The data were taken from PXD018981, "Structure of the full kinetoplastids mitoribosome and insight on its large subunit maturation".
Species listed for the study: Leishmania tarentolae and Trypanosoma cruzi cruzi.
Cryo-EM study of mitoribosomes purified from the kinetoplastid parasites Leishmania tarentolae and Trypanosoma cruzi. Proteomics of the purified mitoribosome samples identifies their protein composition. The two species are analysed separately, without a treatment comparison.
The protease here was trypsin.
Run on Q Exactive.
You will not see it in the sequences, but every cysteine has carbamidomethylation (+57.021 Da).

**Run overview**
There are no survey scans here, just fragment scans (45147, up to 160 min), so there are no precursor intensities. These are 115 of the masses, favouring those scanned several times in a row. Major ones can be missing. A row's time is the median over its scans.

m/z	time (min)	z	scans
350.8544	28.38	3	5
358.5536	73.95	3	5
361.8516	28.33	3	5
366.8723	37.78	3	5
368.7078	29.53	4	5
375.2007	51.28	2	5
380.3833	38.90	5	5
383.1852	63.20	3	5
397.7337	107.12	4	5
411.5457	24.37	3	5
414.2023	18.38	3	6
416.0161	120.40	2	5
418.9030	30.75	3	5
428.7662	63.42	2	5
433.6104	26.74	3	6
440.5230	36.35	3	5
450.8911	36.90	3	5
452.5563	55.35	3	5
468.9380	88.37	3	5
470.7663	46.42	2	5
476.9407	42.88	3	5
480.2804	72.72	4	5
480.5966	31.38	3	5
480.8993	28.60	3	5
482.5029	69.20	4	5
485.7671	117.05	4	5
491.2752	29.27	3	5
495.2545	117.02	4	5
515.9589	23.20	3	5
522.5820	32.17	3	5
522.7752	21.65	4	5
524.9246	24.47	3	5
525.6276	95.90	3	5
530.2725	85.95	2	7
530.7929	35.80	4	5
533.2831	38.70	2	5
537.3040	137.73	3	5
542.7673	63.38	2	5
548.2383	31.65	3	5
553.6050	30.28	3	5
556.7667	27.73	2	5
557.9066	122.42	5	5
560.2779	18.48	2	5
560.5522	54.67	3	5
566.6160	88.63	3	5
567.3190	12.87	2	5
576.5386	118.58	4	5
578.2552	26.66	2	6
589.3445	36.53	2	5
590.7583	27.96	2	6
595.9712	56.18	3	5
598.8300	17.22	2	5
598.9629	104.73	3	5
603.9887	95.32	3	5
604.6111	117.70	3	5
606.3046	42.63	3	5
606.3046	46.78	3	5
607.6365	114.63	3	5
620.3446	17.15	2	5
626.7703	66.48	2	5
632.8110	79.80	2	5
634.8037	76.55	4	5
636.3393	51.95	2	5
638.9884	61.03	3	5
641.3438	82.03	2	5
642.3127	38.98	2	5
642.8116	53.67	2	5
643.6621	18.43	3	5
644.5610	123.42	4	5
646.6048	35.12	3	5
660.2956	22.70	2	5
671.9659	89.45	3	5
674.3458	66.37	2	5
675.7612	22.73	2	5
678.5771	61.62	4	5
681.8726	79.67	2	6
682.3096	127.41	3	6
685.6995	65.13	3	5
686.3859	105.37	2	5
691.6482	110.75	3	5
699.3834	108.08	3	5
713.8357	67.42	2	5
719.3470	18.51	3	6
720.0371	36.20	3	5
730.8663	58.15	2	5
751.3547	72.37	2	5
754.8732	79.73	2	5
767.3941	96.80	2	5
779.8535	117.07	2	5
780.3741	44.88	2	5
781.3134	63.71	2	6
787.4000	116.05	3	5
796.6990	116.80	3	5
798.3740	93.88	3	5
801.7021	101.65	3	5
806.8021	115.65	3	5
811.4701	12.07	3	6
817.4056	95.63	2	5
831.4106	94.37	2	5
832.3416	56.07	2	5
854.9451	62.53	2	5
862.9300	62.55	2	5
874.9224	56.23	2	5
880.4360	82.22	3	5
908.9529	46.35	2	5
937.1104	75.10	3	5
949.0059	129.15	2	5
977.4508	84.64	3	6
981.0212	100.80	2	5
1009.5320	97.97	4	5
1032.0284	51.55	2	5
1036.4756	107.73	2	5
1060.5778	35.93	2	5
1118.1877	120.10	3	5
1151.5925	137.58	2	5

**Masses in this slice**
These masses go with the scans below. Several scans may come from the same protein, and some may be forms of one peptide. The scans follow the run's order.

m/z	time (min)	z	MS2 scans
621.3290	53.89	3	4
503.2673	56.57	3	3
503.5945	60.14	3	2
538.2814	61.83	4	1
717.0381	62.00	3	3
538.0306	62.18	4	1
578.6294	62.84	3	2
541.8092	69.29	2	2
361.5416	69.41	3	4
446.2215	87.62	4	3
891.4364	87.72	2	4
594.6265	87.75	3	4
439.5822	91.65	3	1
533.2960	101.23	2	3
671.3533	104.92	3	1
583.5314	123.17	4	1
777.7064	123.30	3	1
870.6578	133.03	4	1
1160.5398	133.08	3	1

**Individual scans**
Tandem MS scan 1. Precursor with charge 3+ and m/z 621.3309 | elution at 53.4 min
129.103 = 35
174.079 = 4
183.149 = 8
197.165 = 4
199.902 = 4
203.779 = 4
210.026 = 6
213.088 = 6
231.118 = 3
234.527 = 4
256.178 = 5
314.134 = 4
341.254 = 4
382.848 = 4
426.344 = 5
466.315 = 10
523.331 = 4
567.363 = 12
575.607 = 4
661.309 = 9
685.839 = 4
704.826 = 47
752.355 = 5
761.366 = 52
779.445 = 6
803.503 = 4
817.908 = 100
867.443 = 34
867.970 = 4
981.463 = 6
Top candidate: KVIISYCPNRGSPNTR [highly likely]
Identified fragments:
| m/z | ion |
|---|---|
| 341.254 | b3 |
| 661.309 | y11(2+) |
| 704.826 | y12(2+) |
| 752.355 | y13-H2O(2+) |
| 761.366 | y13(2+) |
| 817.908 | y14(2+) |
| 867.443 | y15(2+) |

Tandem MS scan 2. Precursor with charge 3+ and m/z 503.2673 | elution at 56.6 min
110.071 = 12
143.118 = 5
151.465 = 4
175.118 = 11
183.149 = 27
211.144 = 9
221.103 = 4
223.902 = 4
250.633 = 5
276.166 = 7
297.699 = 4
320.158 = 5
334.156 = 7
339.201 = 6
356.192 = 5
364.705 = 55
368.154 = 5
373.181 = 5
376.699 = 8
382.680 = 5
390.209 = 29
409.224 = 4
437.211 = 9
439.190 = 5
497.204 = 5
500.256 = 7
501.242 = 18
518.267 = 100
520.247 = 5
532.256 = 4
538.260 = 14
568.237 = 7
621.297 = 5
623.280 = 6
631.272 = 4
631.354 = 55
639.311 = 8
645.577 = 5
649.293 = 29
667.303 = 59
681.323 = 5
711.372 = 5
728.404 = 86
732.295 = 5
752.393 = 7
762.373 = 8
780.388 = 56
Top candidate: VAEHTEIPLQNTR [almost certain]
Identified fragments:
| m/z | ion |
|---|---|
| 110.071 | imm(H) |
| 143.118 | a2 |
| 175.118 | y1 |
| 183.149 | internal-IP-CO |
| 211.144 | internal-IP |
| 250.633 | y4-H2O(2+) |
| 276.166 | y2 |
| 334.156 | b6(2+) |
| 339.201 | internal-PLQ |
| 356.192 | y6-NH3(2+) |
| 364.705 | y6(2+) |
| 368.154 | internal-EHT |
| 373.181 | y3-NH3 |
| 390.209 | y3 |
| 437.211 | b4 |
| 439.190 | internal-AEHT |
| 500.256 | y4-H2O |
| 501.242 | y4-NH3 |
| 518.267 | y4 |
| 520.247 | b5-H2O |
| 538.260 | b5 |
| 631.354 | y5 |
| 639.311 | a6 |
| 649.293 | b6-H2O |
| 667.303 | b6 |
| 711.372 | y6-NH3 |
| 728.404 | y6 |
| 752.393 | a7 |
| 762.373 | b7-H2O |
| 780.388 | b7 |

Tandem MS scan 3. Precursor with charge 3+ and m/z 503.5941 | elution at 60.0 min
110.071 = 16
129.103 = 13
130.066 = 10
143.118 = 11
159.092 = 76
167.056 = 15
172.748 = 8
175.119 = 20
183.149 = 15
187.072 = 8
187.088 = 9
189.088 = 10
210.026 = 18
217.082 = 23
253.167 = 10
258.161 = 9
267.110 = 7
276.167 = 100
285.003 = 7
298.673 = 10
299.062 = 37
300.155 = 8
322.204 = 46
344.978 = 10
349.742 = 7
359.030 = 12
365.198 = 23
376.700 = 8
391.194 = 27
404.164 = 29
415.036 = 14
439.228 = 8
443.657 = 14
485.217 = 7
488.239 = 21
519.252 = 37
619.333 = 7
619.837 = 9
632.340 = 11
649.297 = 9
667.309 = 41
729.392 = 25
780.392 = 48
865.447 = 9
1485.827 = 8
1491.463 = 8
Compared with scan 2, this peptide measures about 0.98 Da heavier. The peaks in common include that scan's b6, b7, y1 and y2. Shifted by that mass, divided by the ion's charge: that scan's y3 to 391.194, y4 to 519.252, y5 to 632.340, y6 to 729.392, y6(2+) to 365.198.
Top candidate: VAEHTEIPLQN(+0.98)TR [almost certain]
Identified fragments:
| m/z | ion |
|---|---|
| 110.071 | imm(H) |
| 143.118 | a2 |
| 175.119 | y1 |
| 189.088 | internal-N(+0.98)T-CO |
| 217.082 | internal-N(+0.98)T |
| 258.161 | y2-H2O |
| 267.110 | internal-EH |
| 276.167 | y2 |
| 300.155 | b3 |
| 365.198 | y6(2+) |
| 391.194 | y3 |
| 439.228 | b8(2+) |
| 519.252 | y4 |
| 632.340 | y5 |
| 649.297 | b6-H2O |
| 667.309 | b6 |
| 729.392 | y6 |
| 780.392 | b7 |

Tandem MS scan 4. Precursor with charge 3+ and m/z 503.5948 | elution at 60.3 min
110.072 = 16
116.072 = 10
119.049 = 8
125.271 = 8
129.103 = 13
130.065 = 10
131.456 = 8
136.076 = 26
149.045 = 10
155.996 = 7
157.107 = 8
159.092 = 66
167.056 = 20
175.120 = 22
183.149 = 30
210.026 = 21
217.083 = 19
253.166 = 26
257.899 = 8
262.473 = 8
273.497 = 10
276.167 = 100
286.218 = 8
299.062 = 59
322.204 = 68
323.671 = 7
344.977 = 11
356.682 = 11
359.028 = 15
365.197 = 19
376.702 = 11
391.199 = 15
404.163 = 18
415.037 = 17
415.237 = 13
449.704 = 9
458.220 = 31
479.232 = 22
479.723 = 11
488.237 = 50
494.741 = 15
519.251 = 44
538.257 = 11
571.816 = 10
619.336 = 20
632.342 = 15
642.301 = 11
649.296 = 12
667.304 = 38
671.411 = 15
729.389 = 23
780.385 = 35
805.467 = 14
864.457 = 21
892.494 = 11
The same precursor as scan 3 and at about the same time. Recurring here: scan 3's b7, y1, y2, y3, y4, y5, y6 and y6(2+).
Top candidate: VAEHTEIPLQN(+0.98)TR [almost certain]
Identified fragments:
| m/z | ion |
|---|---|
| 110.072 | imm(H) |
| 157.107 | y1-H2O |
| 175.120 | y1 |
| 276.167 | y2 |
| 356.682 | y6-NH3(2+) |
| 365.197 | y6(2+) |
| 391.199 | y3 |
| 458.220 | internal-LQN(+0.98)T |
| 519.251 | y4 |
| 538.257 | b5 |
| 632.342 | y5 |
| 649.296 | b6-H2O |
| 667.304 | b6 |
| 729.389 | y6 |
| 780.385 | b7 |

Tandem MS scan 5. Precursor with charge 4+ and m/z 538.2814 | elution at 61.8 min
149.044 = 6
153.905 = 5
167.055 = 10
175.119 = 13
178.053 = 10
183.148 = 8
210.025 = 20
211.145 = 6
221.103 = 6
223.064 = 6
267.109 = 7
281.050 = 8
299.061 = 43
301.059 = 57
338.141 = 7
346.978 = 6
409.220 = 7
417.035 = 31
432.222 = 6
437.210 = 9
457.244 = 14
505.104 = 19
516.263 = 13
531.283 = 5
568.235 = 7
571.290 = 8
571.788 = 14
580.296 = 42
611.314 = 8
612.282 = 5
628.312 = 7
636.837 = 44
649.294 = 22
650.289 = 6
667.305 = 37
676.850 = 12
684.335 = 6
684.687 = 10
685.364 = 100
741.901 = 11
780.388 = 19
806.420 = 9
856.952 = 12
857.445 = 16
Top candidate: VAEHTEIPLQNTREVQER with an M+1 precursor [almost certain]
Identified fragments:
| m/z | ion |
|---|---|
| 175.119 | y1 |
| 183.148 | internal-IP-CO |
| 211.145 | internal-IP |
| 267.109 | internal-EH |
| 409.220 | a4 |
| 432.222 | y3 |
| 437.210 | b4 |
| 457.244 | y11(3+) |
| 516.263 | y8(2+) |
| 531.283 | y4 |
| 571.290 | y9-H2O(2+) |
| 571.788 | y9-NH3(2+) |
| 580.296 | y9(2+) |
| 636.837 | y10(2+) |
| 649.294 | b6-H2O |
| 667.305 | b6 |
| 676.850 | y11-NH3(2+) |
| 685.364 | y11(2+) |
| 741.901 | y12(2+) |
| 780.388 | b7 |
| 806.420 | y13(2+) |
| 856.952 | y14(2+) |

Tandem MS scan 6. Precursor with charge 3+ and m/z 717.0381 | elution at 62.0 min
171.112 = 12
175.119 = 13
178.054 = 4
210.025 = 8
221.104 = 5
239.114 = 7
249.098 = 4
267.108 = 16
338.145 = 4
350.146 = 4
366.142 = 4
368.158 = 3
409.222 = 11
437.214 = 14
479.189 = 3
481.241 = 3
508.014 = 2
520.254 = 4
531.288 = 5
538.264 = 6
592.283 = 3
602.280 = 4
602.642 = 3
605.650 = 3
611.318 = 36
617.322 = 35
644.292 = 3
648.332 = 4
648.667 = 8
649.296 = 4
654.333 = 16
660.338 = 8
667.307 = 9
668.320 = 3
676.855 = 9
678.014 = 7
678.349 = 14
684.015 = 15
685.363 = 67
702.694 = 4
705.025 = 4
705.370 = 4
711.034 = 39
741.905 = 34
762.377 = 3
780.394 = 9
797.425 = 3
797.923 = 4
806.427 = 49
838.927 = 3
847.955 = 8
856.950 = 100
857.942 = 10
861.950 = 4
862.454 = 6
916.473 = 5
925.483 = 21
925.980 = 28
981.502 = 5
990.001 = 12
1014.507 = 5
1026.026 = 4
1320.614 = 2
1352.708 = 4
Against scan 2, the neutral mass is about 641.31 Da heavier. The peaks in common include that scan's b4, b5, b6, b7 and y1. Shifted by that mass, divided by the ion's charge: that scan's y6(2+) to 685.363 (y11(2+) here).
Top candidate: VAEHTEIPLQNTREVQER [almost certain]
Identified fragments:
| m/z | ion |
|---|---|
| 171.112 | b2 |
| 175.119 | y1 |
| 221.104 | internal-HT-H2O |
| 239.114 | internal-HT |
| 249.098 | internal-EH-H2O |
| 267.108 | internal-EH |
| 338.145 | internal-AEH |
| 350.146 | internal-EHT-H2O |
| 368.158 | internal-EHT |
| 409.222 | a4 |
| 437.214 | b4 |
| 481.241 | internal-HTEI |
| 520.254 | b5-H2O |
| 531.288 | y4 |
| 538.264 | b5 |
| 617.322 | y15(3+) |
| 649.296 | b6-H2O |
| 660.338 | y5 |
| 667.307 | b6 |
| 676.855 | y11-NH3(2+) |
| 684.015 | y17(3+) |
| 685.363 | y11(2+) |
| 711.034 | parent-H2O(3+) |
| 741.905 | y12(2+) |
| 762.377 | b7-H2O |
| 780.394 | b7 |
| 797.425 | y13-H2O(2+) |
| 797.923 | y13-H2O(2+) M+1 |
| 806.427 | y13(2+) |
| 856.950 | y14(2+) |
| 916.473 | y15-H2O(2+) |
| 925.483 | y15(2+) |
| 925.980 | y15(2+) M+1 |
| 990.001 | y16(2+) |
| 1014.507 | y8-NH3 |

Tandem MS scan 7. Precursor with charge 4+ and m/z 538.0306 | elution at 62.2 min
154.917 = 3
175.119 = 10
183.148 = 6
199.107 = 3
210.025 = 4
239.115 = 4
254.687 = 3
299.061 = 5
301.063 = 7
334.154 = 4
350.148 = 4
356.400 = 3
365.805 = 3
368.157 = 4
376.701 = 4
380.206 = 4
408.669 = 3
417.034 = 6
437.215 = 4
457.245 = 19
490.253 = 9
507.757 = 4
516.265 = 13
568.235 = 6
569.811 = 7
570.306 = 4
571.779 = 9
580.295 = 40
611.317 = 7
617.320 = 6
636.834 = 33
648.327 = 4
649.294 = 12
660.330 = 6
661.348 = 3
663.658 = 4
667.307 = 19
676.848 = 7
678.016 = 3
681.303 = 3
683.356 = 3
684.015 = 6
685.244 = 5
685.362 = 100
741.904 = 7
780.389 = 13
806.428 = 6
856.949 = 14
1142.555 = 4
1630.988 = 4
Same neutral mass as scan 6, at another charge and at about the same time. Shared peaks include scan 6's y1, y5, y11(2+), y12(2+), y13(2+), y14(2+), y15(3+) and y17(3+).
Top candidate: VAEHTEIPLQNTREVQER [almost certain]
Identified fragments:
| m/z | ion |
|---|---|
| 175.119 | y1 |
| 239.115 | internal-HT |
| 334.154 | b6(2+) |
| 350.148 | internal-EHT-H2O |
| 368.157 | internal-EHT |
| 437.215 | b4 |
| 457.245 | y11(3+) |
| 516.265 | y8(2+) |
| 571.779 | y9-NH3(2+) |
| 580.295 | y9(2+) |
| 617.320 | y15(3+) |
| 636.834 | y10(2+) |
| 649.294 | b6-H2O |
| 660.330 | y5 |
| 667.307 | b6 |
| 676.848 | y11-NH3(2+) |
| 684.015 | y17(3+) |
| 685.362 | y11(2+) |
| 741.904 | y12(2+) |
| 780.389 | b7 |
| 806.428 | y13(2+) |
| 856.949 | y14(2+) |
| 1142.555 | y9-NH3 |

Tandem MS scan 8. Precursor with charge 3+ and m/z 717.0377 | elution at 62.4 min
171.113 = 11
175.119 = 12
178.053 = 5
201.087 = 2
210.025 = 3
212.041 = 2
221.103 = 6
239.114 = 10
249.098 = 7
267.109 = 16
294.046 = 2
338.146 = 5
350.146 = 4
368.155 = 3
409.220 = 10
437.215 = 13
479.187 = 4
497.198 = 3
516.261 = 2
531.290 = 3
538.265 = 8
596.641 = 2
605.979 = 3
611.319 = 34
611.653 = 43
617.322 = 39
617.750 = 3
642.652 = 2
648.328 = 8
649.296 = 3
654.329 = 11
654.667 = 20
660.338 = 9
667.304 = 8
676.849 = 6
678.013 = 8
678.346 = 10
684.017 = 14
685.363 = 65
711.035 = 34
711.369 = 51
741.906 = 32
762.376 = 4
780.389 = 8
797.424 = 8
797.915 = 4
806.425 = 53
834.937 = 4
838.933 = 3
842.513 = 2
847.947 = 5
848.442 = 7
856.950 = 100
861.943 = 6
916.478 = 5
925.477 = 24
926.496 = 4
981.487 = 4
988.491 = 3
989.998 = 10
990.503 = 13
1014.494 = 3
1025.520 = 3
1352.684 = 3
Same precursor as scan 6 and at about the same time. The peaks in common include scan 6's y11(2+), y12(2+), y13(2+), y14(2+), y15(2+), y15(3+), y16(2+) and y17(3+).
Top candidate: VAEHTEIPLQNTREVQER [almost certain]
Identified fragments:
| m/z | ion |
|---|---|
| 171.113 | b2 |
| 175.119 | y1 |
| 201.087 | internal-AE |
| 221.103 | internal-HT-H2O |
| 239.114 | internal-HT |
| 249.098 | internal-EH-H2O |
| 267.109 | internal-EH |
| 338.146 | internal-AEH |
| 350.146 | internal-EHT-H2O |
| 368.155 | internal-EHT |
| 409.220 | a4 |
| 437.215 | b4 |
| 497.198 | internal-EHTE |
| 516.261 | y8(2+) |
| 531.290 | y4 |
| 538.265 | b5 |
| 617.322 | y15(3+) |
| 649.296 | b6-H2O |
| 660.338 | y5 |
| 667.304 | b6 |
| 676.849 | y11-NH3(2+) |
| 684.017 | y17(3+) |
| 685.363 | y11(2+) |
| 711.035 | parent-H2O(3+) |
| 711.369 | parent-NH3(3+) |
| 741.906 | y12(2+) |
| 762.376 | b7-H2O |
| 780.389 | b7 |
| 797.424 | y13-H2O(2+) |
| 797.915 | y13-NH3(2+) |
| 806.425 | y13(2+) |
| 847.947 | y14-H2O(2+) |
| 848.442 | y14-NH3(2+) |
| 856.950 | y14(2+) |
| 916.478 | y15-H2O(2+) |
| 925.477 | y15(2+) |
| 981.487 | y16-NH3(2+) |
| 989.998 | y16(2+) |
| 990.503 | y16(2+) M+1 |
| 1014.494 | y8-NH3 |
| 1025.520 | y17(2+) |
| 1352.684 | y11-NH3 |

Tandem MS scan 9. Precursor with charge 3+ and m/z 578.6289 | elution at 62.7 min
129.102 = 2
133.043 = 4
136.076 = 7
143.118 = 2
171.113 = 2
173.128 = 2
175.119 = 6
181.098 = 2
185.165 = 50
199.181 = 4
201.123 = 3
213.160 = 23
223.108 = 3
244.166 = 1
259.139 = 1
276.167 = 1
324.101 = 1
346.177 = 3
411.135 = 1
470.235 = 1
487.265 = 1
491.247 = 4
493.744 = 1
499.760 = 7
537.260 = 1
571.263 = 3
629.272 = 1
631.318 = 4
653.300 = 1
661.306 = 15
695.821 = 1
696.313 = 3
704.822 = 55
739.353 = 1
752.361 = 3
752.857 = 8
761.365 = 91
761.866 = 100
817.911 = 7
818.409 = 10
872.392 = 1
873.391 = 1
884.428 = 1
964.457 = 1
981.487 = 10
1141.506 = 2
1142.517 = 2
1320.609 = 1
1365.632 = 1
Compared with scan 1, this peptide measures about 128.11 Da lighter. The peaks in common include that scan's y11(2+), y12(2+), y13(2+) and y14(2+).
Top candidate: VIISYCPNRGSPNTR [almost certain]
Identified fragments:
| m/z | ion |
|---|---|
| 133.043 | imm(C(cam)) |
| 136.076 | imm(Y) |
| 173.128 | internal-IS-CO |
| 175.119 | y1 |
| 185.165 | a2 |
| 201.123 | internal-IS |
| 213.160 | b2 |
| 259.139 | y2-NH3 |
| 276.167 | y2 |
| 324.101 | internal-YC |
| 411.135 | internal-SYC |
| 470.235 | y4-NH3 |
| 487.265 | y4 |
| 491.247 | y9-NH3(2+) |
| 499.760 | y9(2+) |
| 571.263 | y10-NH3(2+) |
| 631.318 | y6 |
| 661.306 | y11(2+) |
| 695.821 | y12-H2O(2+) |
| 696.313 | y12-NH3(2+) |
| 704.822 | y12(2+) |
| 752.361 | y13-H2O(2+) |
| 752.857 | y13-NH3(2+) |
| 761.365 | y13(2+) |
| 761.866 | y13(2+) M+1 |
| 817.911 | y14(2+) |
| 818.409 | y14(2+) M+1 |
| 884.428 | y8-NH3 |
| 981.487 | y9-NH3 |
| 1141.506 | y10-NH3 |
| 1142.517 | y10-NH3 M+1 |

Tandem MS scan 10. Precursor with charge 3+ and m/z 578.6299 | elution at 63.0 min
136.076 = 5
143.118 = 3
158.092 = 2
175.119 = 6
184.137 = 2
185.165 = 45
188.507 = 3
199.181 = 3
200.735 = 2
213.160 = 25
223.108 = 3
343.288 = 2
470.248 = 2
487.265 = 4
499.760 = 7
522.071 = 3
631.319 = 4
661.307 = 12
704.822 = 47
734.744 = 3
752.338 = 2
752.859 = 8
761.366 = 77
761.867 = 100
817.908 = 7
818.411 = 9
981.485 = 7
Same precursor as scan 9 and at about the same time. Recurring here: scan 9's y1, y4, y6, y9(2+), y11(2+), y12(2+), y13(2+) and y14(2+).
Top candidate: VIISYCPNRGSPNTR [almost certain]
Identified fragments:
| m/z | ion |
|---|---|
| 136.076 | imm(Y) |
| 158.092 | y1-NH3 |
| 175.119 | y1 |
| 185.165 | a2 |
| 213.160 | b2 |
| 487.265 | y4 |
| 499.760 | y9(2+) |
| 631.319 | y6 |
| 661.307 | y11(2+) |
| 704.822 | y12(2+) |
| 752.859 | y13-NH3(2+) |
| 761.366 | y13(2+) |
| 761.867 | y13(2+) M+1 |
| 817.908 | y14(2+) |
| 818.411 | y14(2+) M+1 |
| 981.485 | y9-NH3 |

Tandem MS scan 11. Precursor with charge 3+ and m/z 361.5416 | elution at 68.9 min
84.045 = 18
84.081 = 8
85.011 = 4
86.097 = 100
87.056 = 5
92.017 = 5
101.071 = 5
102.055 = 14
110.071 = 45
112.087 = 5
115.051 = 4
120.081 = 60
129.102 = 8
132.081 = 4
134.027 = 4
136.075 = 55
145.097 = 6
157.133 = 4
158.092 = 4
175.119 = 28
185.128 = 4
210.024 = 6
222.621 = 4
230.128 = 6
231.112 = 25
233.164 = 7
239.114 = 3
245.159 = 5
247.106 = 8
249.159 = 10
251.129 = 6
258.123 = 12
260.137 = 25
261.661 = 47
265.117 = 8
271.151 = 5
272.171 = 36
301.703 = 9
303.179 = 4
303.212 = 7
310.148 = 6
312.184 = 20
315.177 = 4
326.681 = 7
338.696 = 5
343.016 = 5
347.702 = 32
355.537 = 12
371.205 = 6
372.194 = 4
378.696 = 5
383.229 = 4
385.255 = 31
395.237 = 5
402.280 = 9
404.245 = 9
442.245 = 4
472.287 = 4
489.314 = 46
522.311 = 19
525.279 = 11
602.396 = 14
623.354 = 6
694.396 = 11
Top candidate: QFLATHLPR [about even] or QFIATHLPR [about even]
The sequence fits with Ile and with Leu.
Identified fragments (first sequence):
| m/z | ion |
|---|---|
| 84.045 | imm(Q-NH3) |
| 86.097 | imm(L/I) |
| 101.071 | a1 |
| 110.071 | imm(H) |
| 112.087 | imm(R-NH3) |
| 120.081 | imm(F) |
| 157.133 | internal-LA-CO |
| 158.092 | y1-NH3 |
| 175.119 | y1 |
| 185.128 | internal-LA |
| 239.114 | internal-TH |
| 258.123 | b2-H2O |
| 261.661 | y4(2+) |
| 272.171 | y2 |
| 303.179 | y5-H2O(2+) |
| 310.148 | internal-ATH |
| 312.184 | y5(2+) |
| 338.696 | y6-H2O(2+) |
| 347.702 | y6(2+) |
| 355.537 | parent-H2O(3+) |
| 371.205 | b3-H2O |
| 372.194 | b3-NH3 |
| 385.255 | y3 |
| 395.237 | y7-H2O(2+) |
| 404.245 | y7(2+) |
| 442.245 | b4-H2O |
| 522.311 | y4 |
| 623.354 | y5 |
| 694.396 | y6 |

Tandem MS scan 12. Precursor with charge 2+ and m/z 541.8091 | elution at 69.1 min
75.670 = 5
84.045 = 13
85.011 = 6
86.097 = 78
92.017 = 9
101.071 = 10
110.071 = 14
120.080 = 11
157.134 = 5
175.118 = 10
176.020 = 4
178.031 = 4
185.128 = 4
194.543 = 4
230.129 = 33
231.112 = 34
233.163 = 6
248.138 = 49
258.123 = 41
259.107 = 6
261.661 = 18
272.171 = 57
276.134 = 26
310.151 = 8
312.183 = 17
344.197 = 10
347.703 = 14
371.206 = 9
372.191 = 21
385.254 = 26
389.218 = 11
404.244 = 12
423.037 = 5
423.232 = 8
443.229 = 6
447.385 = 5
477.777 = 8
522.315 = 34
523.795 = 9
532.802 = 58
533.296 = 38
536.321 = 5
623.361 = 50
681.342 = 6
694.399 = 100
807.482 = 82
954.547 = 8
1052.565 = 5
Top candidate: QFLATHLPR [about even] or QFIATHLPR [about even]
The sequence fits with Ile and with Leu.
Identified fragments (first sequence):
| m/z | ion |
|---|---|
| 84.045 | imm(Q-NH3) |
| 86.097 | imm(L/I) |
| 101.071 | a1 |
| 110.071 | imm(H) |
| 120.080 | imm(F) |
| 157.134 | internal-LA-CO |
| 175.118 | y1 |
| 185.128 | internal-LA |
| 248.138 | a2 |
| 258.123 | b2-H2O |
| 259.107 | b2-NH3 |
| 261.661 | y4(2+) |
| 272.171 | y2 |
| 276.134 | b2 |
| 310.151 | internal-ATH |
| 312.183 | y5(2+) |
| 347.703 | y6(2+) |
| 371.206 | b3-H2O |
| 372.191 | b3-NH3 |
| 385.254 | y3 |
| 389.218 | b3 |
| 404.244 | y7(2+) |
| 423.232 | internal-LATH |
| 443.229 | b4-NH3 |
| 477.777 | y8(2+) |
| 522.315 | y4 |
| 532.802 | parent-H2O(2+) |
| 533.296 | parent-NH3(2+) |
| 623.361 | y5 |
| 681.342 | b6-NH3 |
| 694.399 | y6 |
| 807.482 | y7 |
| 954.547 | y8 |

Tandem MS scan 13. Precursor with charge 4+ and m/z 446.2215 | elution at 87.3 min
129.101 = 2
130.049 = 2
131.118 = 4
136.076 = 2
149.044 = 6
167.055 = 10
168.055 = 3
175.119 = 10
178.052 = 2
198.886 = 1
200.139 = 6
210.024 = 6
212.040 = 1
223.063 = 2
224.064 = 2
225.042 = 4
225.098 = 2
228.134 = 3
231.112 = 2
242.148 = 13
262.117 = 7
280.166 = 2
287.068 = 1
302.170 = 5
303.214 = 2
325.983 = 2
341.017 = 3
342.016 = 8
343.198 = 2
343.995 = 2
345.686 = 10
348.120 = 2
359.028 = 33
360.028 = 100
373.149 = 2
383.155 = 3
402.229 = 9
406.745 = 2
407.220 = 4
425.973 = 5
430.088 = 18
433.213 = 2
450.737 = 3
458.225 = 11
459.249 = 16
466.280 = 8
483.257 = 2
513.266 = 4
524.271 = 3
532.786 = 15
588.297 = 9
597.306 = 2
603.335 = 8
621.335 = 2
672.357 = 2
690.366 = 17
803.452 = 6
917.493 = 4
Top candidate: LQTDMEFNLSHYKR [almost certain]
Identified fragments:
| m/z | ion |
|---|---|
| 136.076 | imm(Y) |
| 175.119 | y1 |
| 242.148 | b2 |
| 302.170 | y4(2+) |
| 303.214 | y2 |
| 343.198 | b3 |
| 345.686 | y5(2+) |
| 348.120 | internal-TDM |
| 402.229 | y6(2+) |
| 450.737 | y7-NH3(2+) |
| 458.225 | b4 |
| 459.249 | y7(2+) |
| 466.280 | y3 |
| 524.271 | y8-NH3(2+) |
| 532.786 | y8(2+) |
| 588.297 | y9-H2O(2+) |
| 597.306 | y9(2+) |
| 603.335 | y4 |
| 672.357 | y5-H2O |
| 690.366 | y5 |
| 803.452 | y6 |
| 917.493 | y7 |

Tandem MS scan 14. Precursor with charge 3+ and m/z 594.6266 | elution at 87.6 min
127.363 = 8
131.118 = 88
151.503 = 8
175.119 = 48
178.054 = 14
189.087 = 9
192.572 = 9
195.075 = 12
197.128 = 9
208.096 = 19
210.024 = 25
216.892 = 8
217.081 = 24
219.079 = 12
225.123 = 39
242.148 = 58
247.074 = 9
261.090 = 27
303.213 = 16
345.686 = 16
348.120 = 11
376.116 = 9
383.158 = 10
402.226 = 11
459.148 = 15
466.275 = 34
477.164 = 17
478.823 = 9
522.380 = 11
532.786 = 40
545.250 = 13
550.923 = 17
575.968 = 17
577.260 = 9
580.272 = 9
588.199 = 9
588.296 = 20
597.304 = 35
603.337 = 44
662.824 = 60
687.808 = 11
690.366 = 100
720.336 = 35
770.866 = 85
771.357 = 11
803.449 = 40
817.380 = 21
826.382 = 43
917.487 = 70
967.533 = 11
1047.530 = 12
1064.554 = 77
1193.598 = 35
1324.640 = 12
The same neutral mass as scan 13, at another charge and at about the same time. Recurring here: that scan's y4, y5, y5(2+), y6, y6(2+), y7, y8(2+) and y9(2+).
Top candidate: LQTDMEFNLSHYKR [almost certain]
Identified fragments:
| m/z | ion |
|---|---|
| 175.119 | y1 |
| 189.087 | internal-TD-CO |
| 217.081 | internal-TD |
| 219.079 | internal-DM-CO |
| 225.123 | b2-NH3 |
| 242.148 | b2 |
| 247.074 | internal-DM |
| 261.090 | internal-ME |
| 303.213 | y2 |
| 345.686 | y5(2+) |
| 348.120 | internal-TDM |
| 376.116 | internal-DME |
| 402.226 | y6(2+) |
| 466.275 | y3 |
| 477.164 | internal-TDME |
| 532.786 | y8(2+) |
| 588.296 | y9-H2O(2+) |
| 597.304 | y9(2+) |
| 603.337 | y4 |
| 662.824 | y10(2+) |
| 690.366 | y5 |
| 720.336 | y11(2+) |
| 770.866 | y12(2+) |
| 803.449 | y6 |
| 826.382 | y13-NH3(2+) |
| 917.487 | y7 |
| 1047.530 | y8-NH3 |
| 1064.554 | y8 |
| 1193.598 | y9 |
| 1324.640 | y10 |

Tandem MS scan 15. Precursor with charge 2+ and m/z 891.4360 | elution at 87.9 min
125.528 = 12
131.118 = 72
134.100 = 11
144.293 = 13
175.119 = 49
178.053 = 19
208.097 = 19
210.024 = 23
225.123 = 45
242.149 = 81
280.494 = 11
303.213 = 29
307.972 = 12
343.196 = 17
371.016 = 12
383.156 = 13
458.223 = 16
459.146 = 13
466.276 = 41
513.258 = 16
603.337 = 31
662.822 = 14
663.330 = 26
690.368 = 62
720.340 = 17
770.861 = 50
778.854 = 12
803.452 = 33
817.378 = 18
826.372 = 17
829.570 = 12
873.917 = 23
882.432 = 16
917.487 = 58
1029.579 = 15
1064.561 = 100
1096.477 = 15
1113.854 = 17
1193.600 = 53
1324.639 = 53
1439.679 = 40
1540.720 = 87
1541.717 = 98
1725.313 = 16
The same neutral mass as scan 14, at another charge and at about the same time. Recurring here: that scan's y6, y7, y8, y9, y10, y10(2+), y11(2+) and y12(2+).
Top candidate: LQTDMEFNLSHYKR [almost certain]
Identified fragments:
| m/z | ion |
|---|---|
| 175.119 | y1 |
| 225.123 | b2-NH3 |
| 242.149 | b2 |
| 303.213 | y2 |
| 343.196 | b3 |
| 458.223 | b4 |
| 466.276 | y3 |
| 603.337 | y4 |
| 662.822 | y10(2+) |
| 690.368 | y5 |
| 720.340 | y11(2+) |
| 770.861 | y12(2+) |
| 803.452 | y6 |
| 826.372 | y13-NH3(2+) |
| 882.432 | parent-H2O(2+) |
| 917.487 | y7 |
| 1064.561 | y8 |
| 1193.600 | y9 |
| 1324.639 | y10 |
| 1439.679 | y11 |
| 1540.720 | y12 |
| 1541.717 | y12 M+1 |

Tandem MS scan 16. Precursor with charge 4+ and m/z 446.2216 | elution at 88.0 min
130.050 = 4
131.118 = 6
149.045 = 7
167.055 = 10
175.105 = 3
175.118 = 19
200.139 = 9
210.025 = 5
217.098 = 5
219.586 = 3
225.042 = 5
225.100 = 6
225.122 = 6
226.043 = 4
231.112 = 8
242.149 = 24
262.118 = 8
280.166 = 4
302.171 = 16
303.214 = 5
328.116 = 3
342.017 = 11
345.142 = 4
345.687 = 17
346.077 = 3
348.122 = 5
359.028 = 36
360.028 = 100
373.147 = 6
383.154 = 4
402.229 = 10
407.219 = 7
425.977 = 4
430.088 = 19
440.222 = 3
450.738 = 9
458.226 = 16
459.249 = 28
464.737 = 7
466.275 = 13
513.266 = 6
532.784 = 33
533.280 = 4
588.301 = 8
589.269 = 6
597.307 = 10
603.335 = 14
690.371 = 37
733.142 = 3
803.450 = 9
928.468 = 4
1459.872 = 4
Same neutral mass as scan 15, at another charge and at about the same time. Shared peaks include scan 15's b2, b4, y1, y2, y3, y4, y5 and y6.
Top candidate: LQTDMEFNLSHYKR [almost certain]
Identified fragments:
| m/z | ion |
|---|---|
| 175.118 | y1 |
| 225.100 | internal-SH |
| 225.122 | b2-NH3 |
| 242.149 | b2 |
| 262.118 | internal-FN |
| 302.171 | y4(2+) |
| 303.214 | y2 |
| 345.142 | internal-QTD |
| 345.687 | y5(2+) |
| 348.122 | internal-TDM |
| 402.229 | y6(2+) |
| 450.738 | y7-NH3(2+) |
| 458.226 | b4 |
| 459.249 | y7(2+) |
| 466.275 | y3 |
| 532.784 | y8(2+) |
| 588.301 | y9-H2O(2+) |
| 589.269 | b5 |
| 597.307 | y9(2+) |
| 603.335 | y4 |
| 690.371 | y5 |
| 803.450 | y6 |

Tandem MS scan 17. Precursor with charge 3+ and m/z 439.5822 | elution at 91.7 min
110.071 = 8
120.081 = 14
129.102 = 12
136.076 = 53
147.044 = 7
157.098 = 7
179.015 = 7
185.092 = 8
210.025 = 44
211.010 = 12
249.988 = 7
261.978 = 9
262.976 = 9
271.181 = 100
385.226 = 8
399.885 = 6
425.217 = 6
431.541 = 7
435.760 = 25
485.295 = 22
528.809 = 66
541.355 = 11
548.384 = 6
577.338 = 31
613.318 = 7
Top candidate: YPSVTIDIRPR [almost certain]
Identified fragments:
| m/z | ion |
|---|---|
| 136.076 | imm(Y) |
| 157.098 | internal-PS-CO |
| 185.092 | internal-PS |
| 271.181 | y4(2+) |
| 385.226 | y10(3+) |
| 435.760 | y7(2+) |
| 485.295 | y8(2+) |
| 528.809 | y9(2+) |
| 541.355 | y4 |
| 577.338 | y10(2+) |
| 613.318 | internal-PSVTID |

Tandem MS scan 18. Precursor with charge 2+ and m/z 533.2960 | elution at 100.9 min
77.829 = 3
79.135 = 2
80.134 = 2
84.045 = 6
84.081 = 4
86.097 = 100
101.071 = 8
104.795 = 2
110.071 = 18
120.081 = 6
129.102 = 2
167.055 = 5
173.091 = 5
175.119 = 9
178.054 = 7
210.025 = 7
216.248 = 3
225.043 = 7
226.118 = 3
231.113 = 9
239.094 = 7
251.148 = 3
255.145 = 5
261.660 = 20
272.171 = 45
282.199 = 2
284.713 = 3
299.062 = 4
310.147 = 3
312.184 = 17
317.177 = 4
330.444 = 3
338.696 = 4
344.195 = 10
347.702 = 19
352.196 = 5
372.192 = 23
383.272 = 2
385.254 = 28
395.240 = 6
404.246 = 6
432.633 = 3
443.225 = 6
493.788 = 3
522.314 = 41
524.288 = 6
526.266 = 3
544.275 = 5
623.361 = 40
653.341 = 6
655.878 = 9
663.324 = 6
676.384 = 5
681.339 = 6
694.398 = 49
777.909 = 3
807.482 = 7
Top candidate: (-17.03)-QFLATHLPR [about even] or (-17.03)-QFIATHLPR [about even]
The sequence fits with Ile and with Leu.
Identified fragments (first sequence):
| m/z | ion |
|---|---|
| 84.045 | a1 |
| 86.097 | imm(L/I) |
| 101.071 | imm(Q) |
| 110.071 | imm(H) |
| 120.081 | imm(F) |
| 173.091 | internal-AT |
| 175.119 | y1 |
| 231.113 | a2 |
| 251.148 | internal-HL |
| 255.145 | y2-NH3 |
| 261.660 | y4(2+) |
| 272.171 | y2 |
| 312.184 | y5(2+) |
| 338.696 | y6-H2O(2+) |
| 344.195 | a3 |
| 347.702 | y6(2+) |
| 352.196 | internal-THL |
| 372.192 | b3 |
| 385.254 | y3 |
| 395.240 | y7-H2O(2+) |
| 404.246 | y7(2+) |
| 443.225 | b4 |
| 522.314 | y4 |
| 524.288 | parent-H2O(2+) |
| 526.266 | b5-H2O |
| 544.275 | b5 |
| 623.361 | y5 |
| 653.341 | a6 |
| 663.324 | b6-H2O |
| 676.384 | y6-H2O |
| 681.339 | b6 |
| 694.398 | y6 |
| 807.482 | y7 |

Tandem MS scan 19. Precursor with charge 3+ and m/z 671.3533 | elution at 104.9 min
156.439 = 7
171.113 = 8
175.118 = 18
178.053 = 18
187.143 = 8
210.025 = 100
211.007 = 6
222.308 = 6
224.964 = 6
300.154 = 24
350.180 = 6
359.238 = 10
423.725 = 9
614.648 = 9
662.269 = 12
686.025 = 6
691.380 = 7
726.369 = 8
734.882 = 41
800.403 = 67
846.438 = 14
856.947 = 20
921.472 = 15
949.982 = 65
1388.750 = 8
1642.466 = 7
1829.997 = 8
Top candidate: IGEIMSIERHPGAFDIAR [almost certain]
Identified fragments:
| m/z | ion |
|---|---|
| 171.113 | b2 |
| 175.118 | y1 |
| 300.154 | b3 |
| 359.238 | y3 |
| 423.725 | y8(2+) |
| 614.648 | y16(3+) |
| 726.369 | y13-NH3(2+) |
| 734.882 | y13(2+) |
| 800.403 | y14(2+) |
| 846.438 | y8 |
| 856.947 | y15(2+) |
| 921.472 | y16(2+) |
| 949.982 | y17(2+) |

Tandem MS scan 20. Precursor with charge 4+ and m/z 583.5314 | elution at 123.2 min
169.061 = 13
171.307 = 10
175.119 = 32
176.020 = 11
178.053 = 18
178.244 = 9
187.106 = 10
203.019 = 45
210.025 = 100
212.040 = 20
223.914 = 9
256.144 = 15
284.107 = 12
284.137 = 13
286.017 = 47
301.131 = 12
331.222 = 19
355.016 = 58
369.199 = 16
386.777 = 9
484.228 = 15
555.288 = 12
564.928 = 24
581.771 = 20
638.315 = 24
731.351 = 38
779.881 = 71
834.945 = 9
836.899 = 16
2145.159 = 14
Top candidate: SVQGTWNPWLWHYETDRR [highly likely]
Identified fragments:
| m/z | ion |
|---|---|
| 175.119 | y1 |
| 187.106 | b2 |
| 331.222 | y2 |
| 581.771 | y8(2+) |
| 638.315 | y9(2+) |
| 731.351 | y10(2+) |
| 779.881 | y11(2+) |
| 836.899 | y12(2+) |

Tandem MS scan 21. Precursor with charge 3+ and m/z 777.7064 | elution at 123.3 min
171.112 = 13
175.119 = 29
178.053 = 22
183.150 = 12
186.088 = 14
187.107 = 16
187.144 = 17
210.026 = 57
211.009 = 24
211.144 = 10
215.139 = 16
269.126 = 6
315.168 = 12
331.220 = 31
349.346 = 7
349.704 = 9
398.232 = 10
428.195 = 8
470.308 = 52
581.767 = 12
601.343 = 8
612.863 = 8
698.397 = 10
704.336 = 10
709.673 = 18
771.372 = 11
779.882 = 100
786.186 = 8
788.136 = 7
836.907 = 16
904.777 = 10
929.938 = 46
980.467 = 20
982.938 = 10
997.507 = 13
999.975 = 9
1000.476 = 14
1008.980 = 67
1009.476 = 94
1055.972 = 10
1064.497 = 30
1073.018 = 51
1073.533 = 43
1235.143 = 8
The same neutral mass as scan 20, in a different charge state and at about the same time. Recurring here: scan 20's b2, y1, y2, y8(2+), y11(2+) and y12(2+).
Top candidate: SVQGTWNPWLWHYETDRR [almost certain]
Identified fragments:
| m/z | ion |
|---|---|
| 175.119 | y1 |
| 186.088 | internal-QG |
| 187.107 | b2 |
| 315.168 | b3 |
| 331.220 | y2 |
| 581.767 | y8(2+) |
| 771.372 | y11-NH3(2+) |
| 779.882 | y11(2+) |
| 836.907 | y12(2+) |
| 929.938 | y13(2+) |
| 980.467 | y14(2+) |
| 999.975 | y15-H2O(2+) |
| 1000.476 | y15-NH3(2+) |
| 1008.980 | y15(2+) |
| 1009.476 | y15(2+) M+1 |
| 1064.497 | y16-NH3(2+) |
| 1073.018 | y16(2+) |

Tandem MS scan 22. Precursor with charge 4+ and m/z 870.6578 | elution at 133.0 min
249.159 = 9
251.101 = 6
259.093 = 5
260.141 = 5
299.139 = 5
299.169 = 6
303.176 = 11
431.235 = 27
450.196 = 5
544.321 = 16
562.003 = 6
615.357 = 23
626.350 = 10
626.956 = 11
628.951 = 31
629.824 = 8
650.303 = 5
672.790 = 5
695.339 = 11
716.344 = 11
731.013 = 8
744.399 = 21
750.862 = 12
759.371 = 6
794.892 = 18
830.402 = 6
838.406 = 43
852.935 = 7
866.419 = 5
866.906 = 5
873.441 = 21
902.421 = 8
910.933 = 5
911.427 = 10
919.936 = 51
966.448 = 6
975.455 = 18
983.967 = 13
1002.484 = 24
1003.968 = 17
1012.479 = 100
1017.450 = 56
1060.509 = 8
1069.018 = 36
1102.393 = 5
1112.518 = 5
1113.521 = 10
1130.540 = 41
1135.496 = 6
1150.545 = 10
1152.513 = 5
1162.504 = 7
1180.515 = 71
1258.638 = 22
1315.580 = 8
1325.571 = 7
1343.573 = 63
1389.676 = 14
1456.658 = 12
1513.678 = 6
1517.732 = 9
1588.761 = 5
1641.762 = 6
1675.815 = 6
Top candidate: KLSEEEWDYYLGQYSAQMKQEEEAIQQR [almost certain]
Identified fragments:
| m/z | ion |
|---|---|
| 251.101 | internal-YS |
| 259.093 | internal-EE |
| 260.141 | internal-MK |
| 299.169 | internal-LGQ |
| 303.176 | y2 |
| 431.235 | y3 |
| 450.196 | internal-QYSA |
| 544.321 | y4 |
| 615.357 | y5 |
| 629.824 | y10(2+) |
| 695.339 | y11(2+) |
| 716.344 | b6 |
| 744.399 | y6 |
| 750.862 | y12-NH3(2+) |
| 759.371 | y12(2+) |
| 794.892 | y13(2+) |
| 838.406 | y14(2+) |
| 873.441 | y7 |
| 902.421 | b7 |
| 910.933 | y15-H2O(2+) |
| 911.427 | y15-NH3(2+) |
| 919.936 | y15(2+) |
| 975.455 | y16-NH3(2+) |
| 983.967 | y16(2+) |
| 1002.484 | y8 |
| 1003.968 | y17-NH3(2+) |
| 1012.479 | y17(2+) |
| 1017.450 | b8 |
| 1060.509 | y18-NH3(2+) |
| 1069.018 | y18(2+) |
| 1113.521 | y9-NH3 |
| 1130.540 | y9 |
| 1150.545 | y19(2+) |
| 1152.513 | a9 |
| 1162.504 | b9-H2O |
| 1180.515 | b9 |
| 1258.638 | y10 |
| 1315.580 | a10 |
| 1325.571 | b10-H2O |
| 1343.573 | b10 |
| 1389.676 | y11 |
| 1456.658 | b11 |
| 1513.678 | b12 |
| 1517.732 | y12 |
| 1588.761 | y13 |
| 1675.815 | y14 |

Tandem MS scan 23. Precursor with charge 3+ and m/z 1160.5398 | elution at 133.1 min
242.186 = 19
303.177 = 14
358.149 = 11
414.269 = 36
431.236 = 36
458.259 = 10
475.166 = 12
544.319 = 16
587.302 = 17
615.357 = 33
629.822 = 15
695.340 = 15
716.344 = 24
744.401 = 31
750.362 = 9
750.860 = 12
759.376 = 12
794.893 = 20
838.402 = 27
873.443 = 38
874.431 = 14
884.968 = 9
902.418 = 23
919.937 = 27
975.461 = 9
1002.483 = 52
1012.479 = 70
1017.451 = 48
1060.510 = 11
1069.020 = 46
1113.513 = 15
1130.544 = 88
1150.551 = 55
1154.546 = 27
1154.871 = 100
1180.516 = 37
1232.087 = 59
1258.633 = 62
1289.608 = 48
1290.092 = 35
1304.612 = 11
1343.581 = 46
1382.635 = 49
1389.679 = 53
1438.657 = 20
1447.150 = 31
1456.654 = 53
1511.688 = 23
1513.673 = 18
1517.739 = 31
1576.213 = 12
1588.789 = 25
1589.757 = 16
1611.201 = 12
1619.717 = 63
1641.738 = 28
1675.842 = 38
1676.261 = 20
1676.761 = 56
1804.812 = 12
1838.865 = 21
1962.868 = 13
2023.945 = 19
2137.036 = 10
Same neutral mass as scan 22, in a different charge state and at about the same time. Recurring here: scan 22's y12(2+), y13, y13(2+), y14(2+), y15(2+), y17(2+), y18(2+) and y19(2+).
Top candidate: KLSEEEWDYYLGQYSAQMKQEEEAIQQR [almost certain]
Identified fragments:
| m/z | ion |
|---|---|
| 242.186 | b2 |
| 303.177 | y2 |
| 431.236 | y3 |
| 458.259 | b4 |
| 475.166 | internal-SEEE |
| 544.319 | y4 |
| 587.302 | b5 |
| 615.357 | y5 |
| 629.822 | y10(2+) |
| 695.340 | y11(2+) |
| 716.344 | b6 |
| 744.401 | y6 |
| 750.362 | y12-H2O(2+) |
| 750.860 | y12-NH3(2+) |
| 759.376 | y12(2+) |
| 794.893 | y13(2+) |
| 838.402 | y14(2+) |
| 873.443 | y7 |
| 874.431 | a7 |
| 902.418 | b7 |
| 919.937 | y15(2+) |
| 975.461 | y16-NH3(2+) |
| 1002.483 | y8 |
| 1012.479 | y17(2+) |
| 1017.451 | b8 |
| 1060.510 | y18-NH3(2+) |
| 1069.020 | y18(2+) |
| 1113.513 | y9-NH3 |
| 1130.544 | y9 |
| 1150.551 | y19(2+) |
| 1154.546 | parent-H2O(3+) |
| 1154.871 | parent-NH3(3+) |
| 1180.516 | b9 |
| 1232.087 | y20(2+) |
| 1258.633 | y10 |
| 1289.608 | y21(2+) |
| 1343.581 | b10 |
| 1382.635 | y22(2+) |
| 1389.679 | y11 |
| 1438.657 | b11-H2O |
| 1447.150 | y23(2+) |
| 1456.654 | b11 |
| 1511.688 | y24(2+) |
| 1513.673 | b12 |
| 1517.739 | y12 |
| 1576.213 | y25(2+) |
| 1588.789 | y13 |
| 1611.201 | y26-NH3(2+) |
| 1619.717 | y26(2+) |
| 1641.738 | b13 |
| 1676.261 | y27(2+) |
| 1676.761 | y27(2+) M+1 |
| 1804.812 | b14 |
| 1838.865 | y15 |
| 1962.868 | b16 |
| 2023.945 | y17 |
| 2137.036 | y18 |

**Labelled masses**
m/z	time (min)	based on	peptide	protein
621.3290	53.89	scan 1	KVIISYCPNRGSPNTR	Large ribosomal subunit protein mL43 (A0A2V2V6W7)
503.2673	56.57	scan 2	VAEHTEIPLQNTR	Large ribosomal subunit protein mL43 (A0A2V2V6W7)
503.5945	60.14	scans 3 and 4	VAEHTEIPLQN(+0.98)TR	Large ribosomal subunit protein mL43 (A0A2V2V6W7)
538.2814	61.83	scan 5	VAEHTEIPLQNTREVQER with an M+1 precursor	Large ribosomal subunit protein mL43 (A0A2V2V6W7)
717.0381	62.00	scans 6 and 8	VAEHTEIPLQNTREVQER	Large ribosomal subunit protein mL43 (A0A2V2V6W7)
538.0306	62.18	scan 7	VAEHTEIPLQNTREVQER	Large ribosomal subunit protein mL43 (A0A2V2V6W7)
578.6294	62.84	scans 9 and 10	VIISYCPNRGSPNTR	Large ribosomal subunit protein mL43 (A0A2V2V6W7)
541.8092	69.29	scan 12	QFLATHLPR (I or L uncertain)	Large ribosomal subunit protein mL43 (A0A2V2V6W7)
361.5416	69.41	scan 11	QFLATHLPR (I or L uncertain)	Large ribosomal subunit protein mL43 (A0A2V2V6W7)
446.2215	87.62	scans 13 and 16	LQTDMEFNLSHYKR	Large ribosomal subunit protein mL43 (A0A2V2V6W7)
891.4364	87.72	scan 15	LQTDMEFNLSHYKR	Large ribosomal subunit protein mL43 (A0A2V2V6W7)
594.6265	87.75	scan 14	LQTDMEFNLSHYKR	Large ribosomal subunit protein mL43 (A0A2V2V6W7)
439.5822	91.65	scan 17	YPSVTIDIRPR	Large ribosomal subunit protein mL43 (A0A2V2V6W7)
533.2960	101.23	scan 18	(-17.03)-QFLATHLPR (I or L uncertain)	Large ribosomal subunit protein mL43 (A0A2V2V6W7)
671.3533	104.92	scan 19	IGEIMSIERHPGAFDIAR	rpS4-3
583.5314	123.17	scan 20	SVQGTWNPWLWHYETDRR	Large ribosomal subunit protein mL43 (A0A2V2V6W7)
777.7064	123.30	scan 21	SVQGTWNPWLWHYETDRR	Large ribosomal subunit protein mL43 (A0A2V2V6W7)
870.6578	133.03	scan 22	KLSEEEWDYYLGQYSAQMKQEEEAIQQR	Large ribosomal subunit protein mL43 (A0A2V2V6W7)
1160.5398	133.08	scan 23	KLSEEEWDYYLGQYSAQMKQEEEAIQQR	Large ribosomal subunit protein mL43 (A0A2V2V6W7)

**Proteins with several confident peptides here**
- Scans 1, 2, 3, 4, 5, 6, 7, 8, 9, 10, 11, 12, 13, 14, 15, 16, 17, 18, 20, 21, 22 and 23: 9 peptides of Large ribosomal subunit protein mL43 (C4B63_129g46, A0A2V2V6W7, Trypanosoma cruzi). These scans cover residues 11-35, 40-50, 108-125, 135-180 and 189-202 of its 260 residues.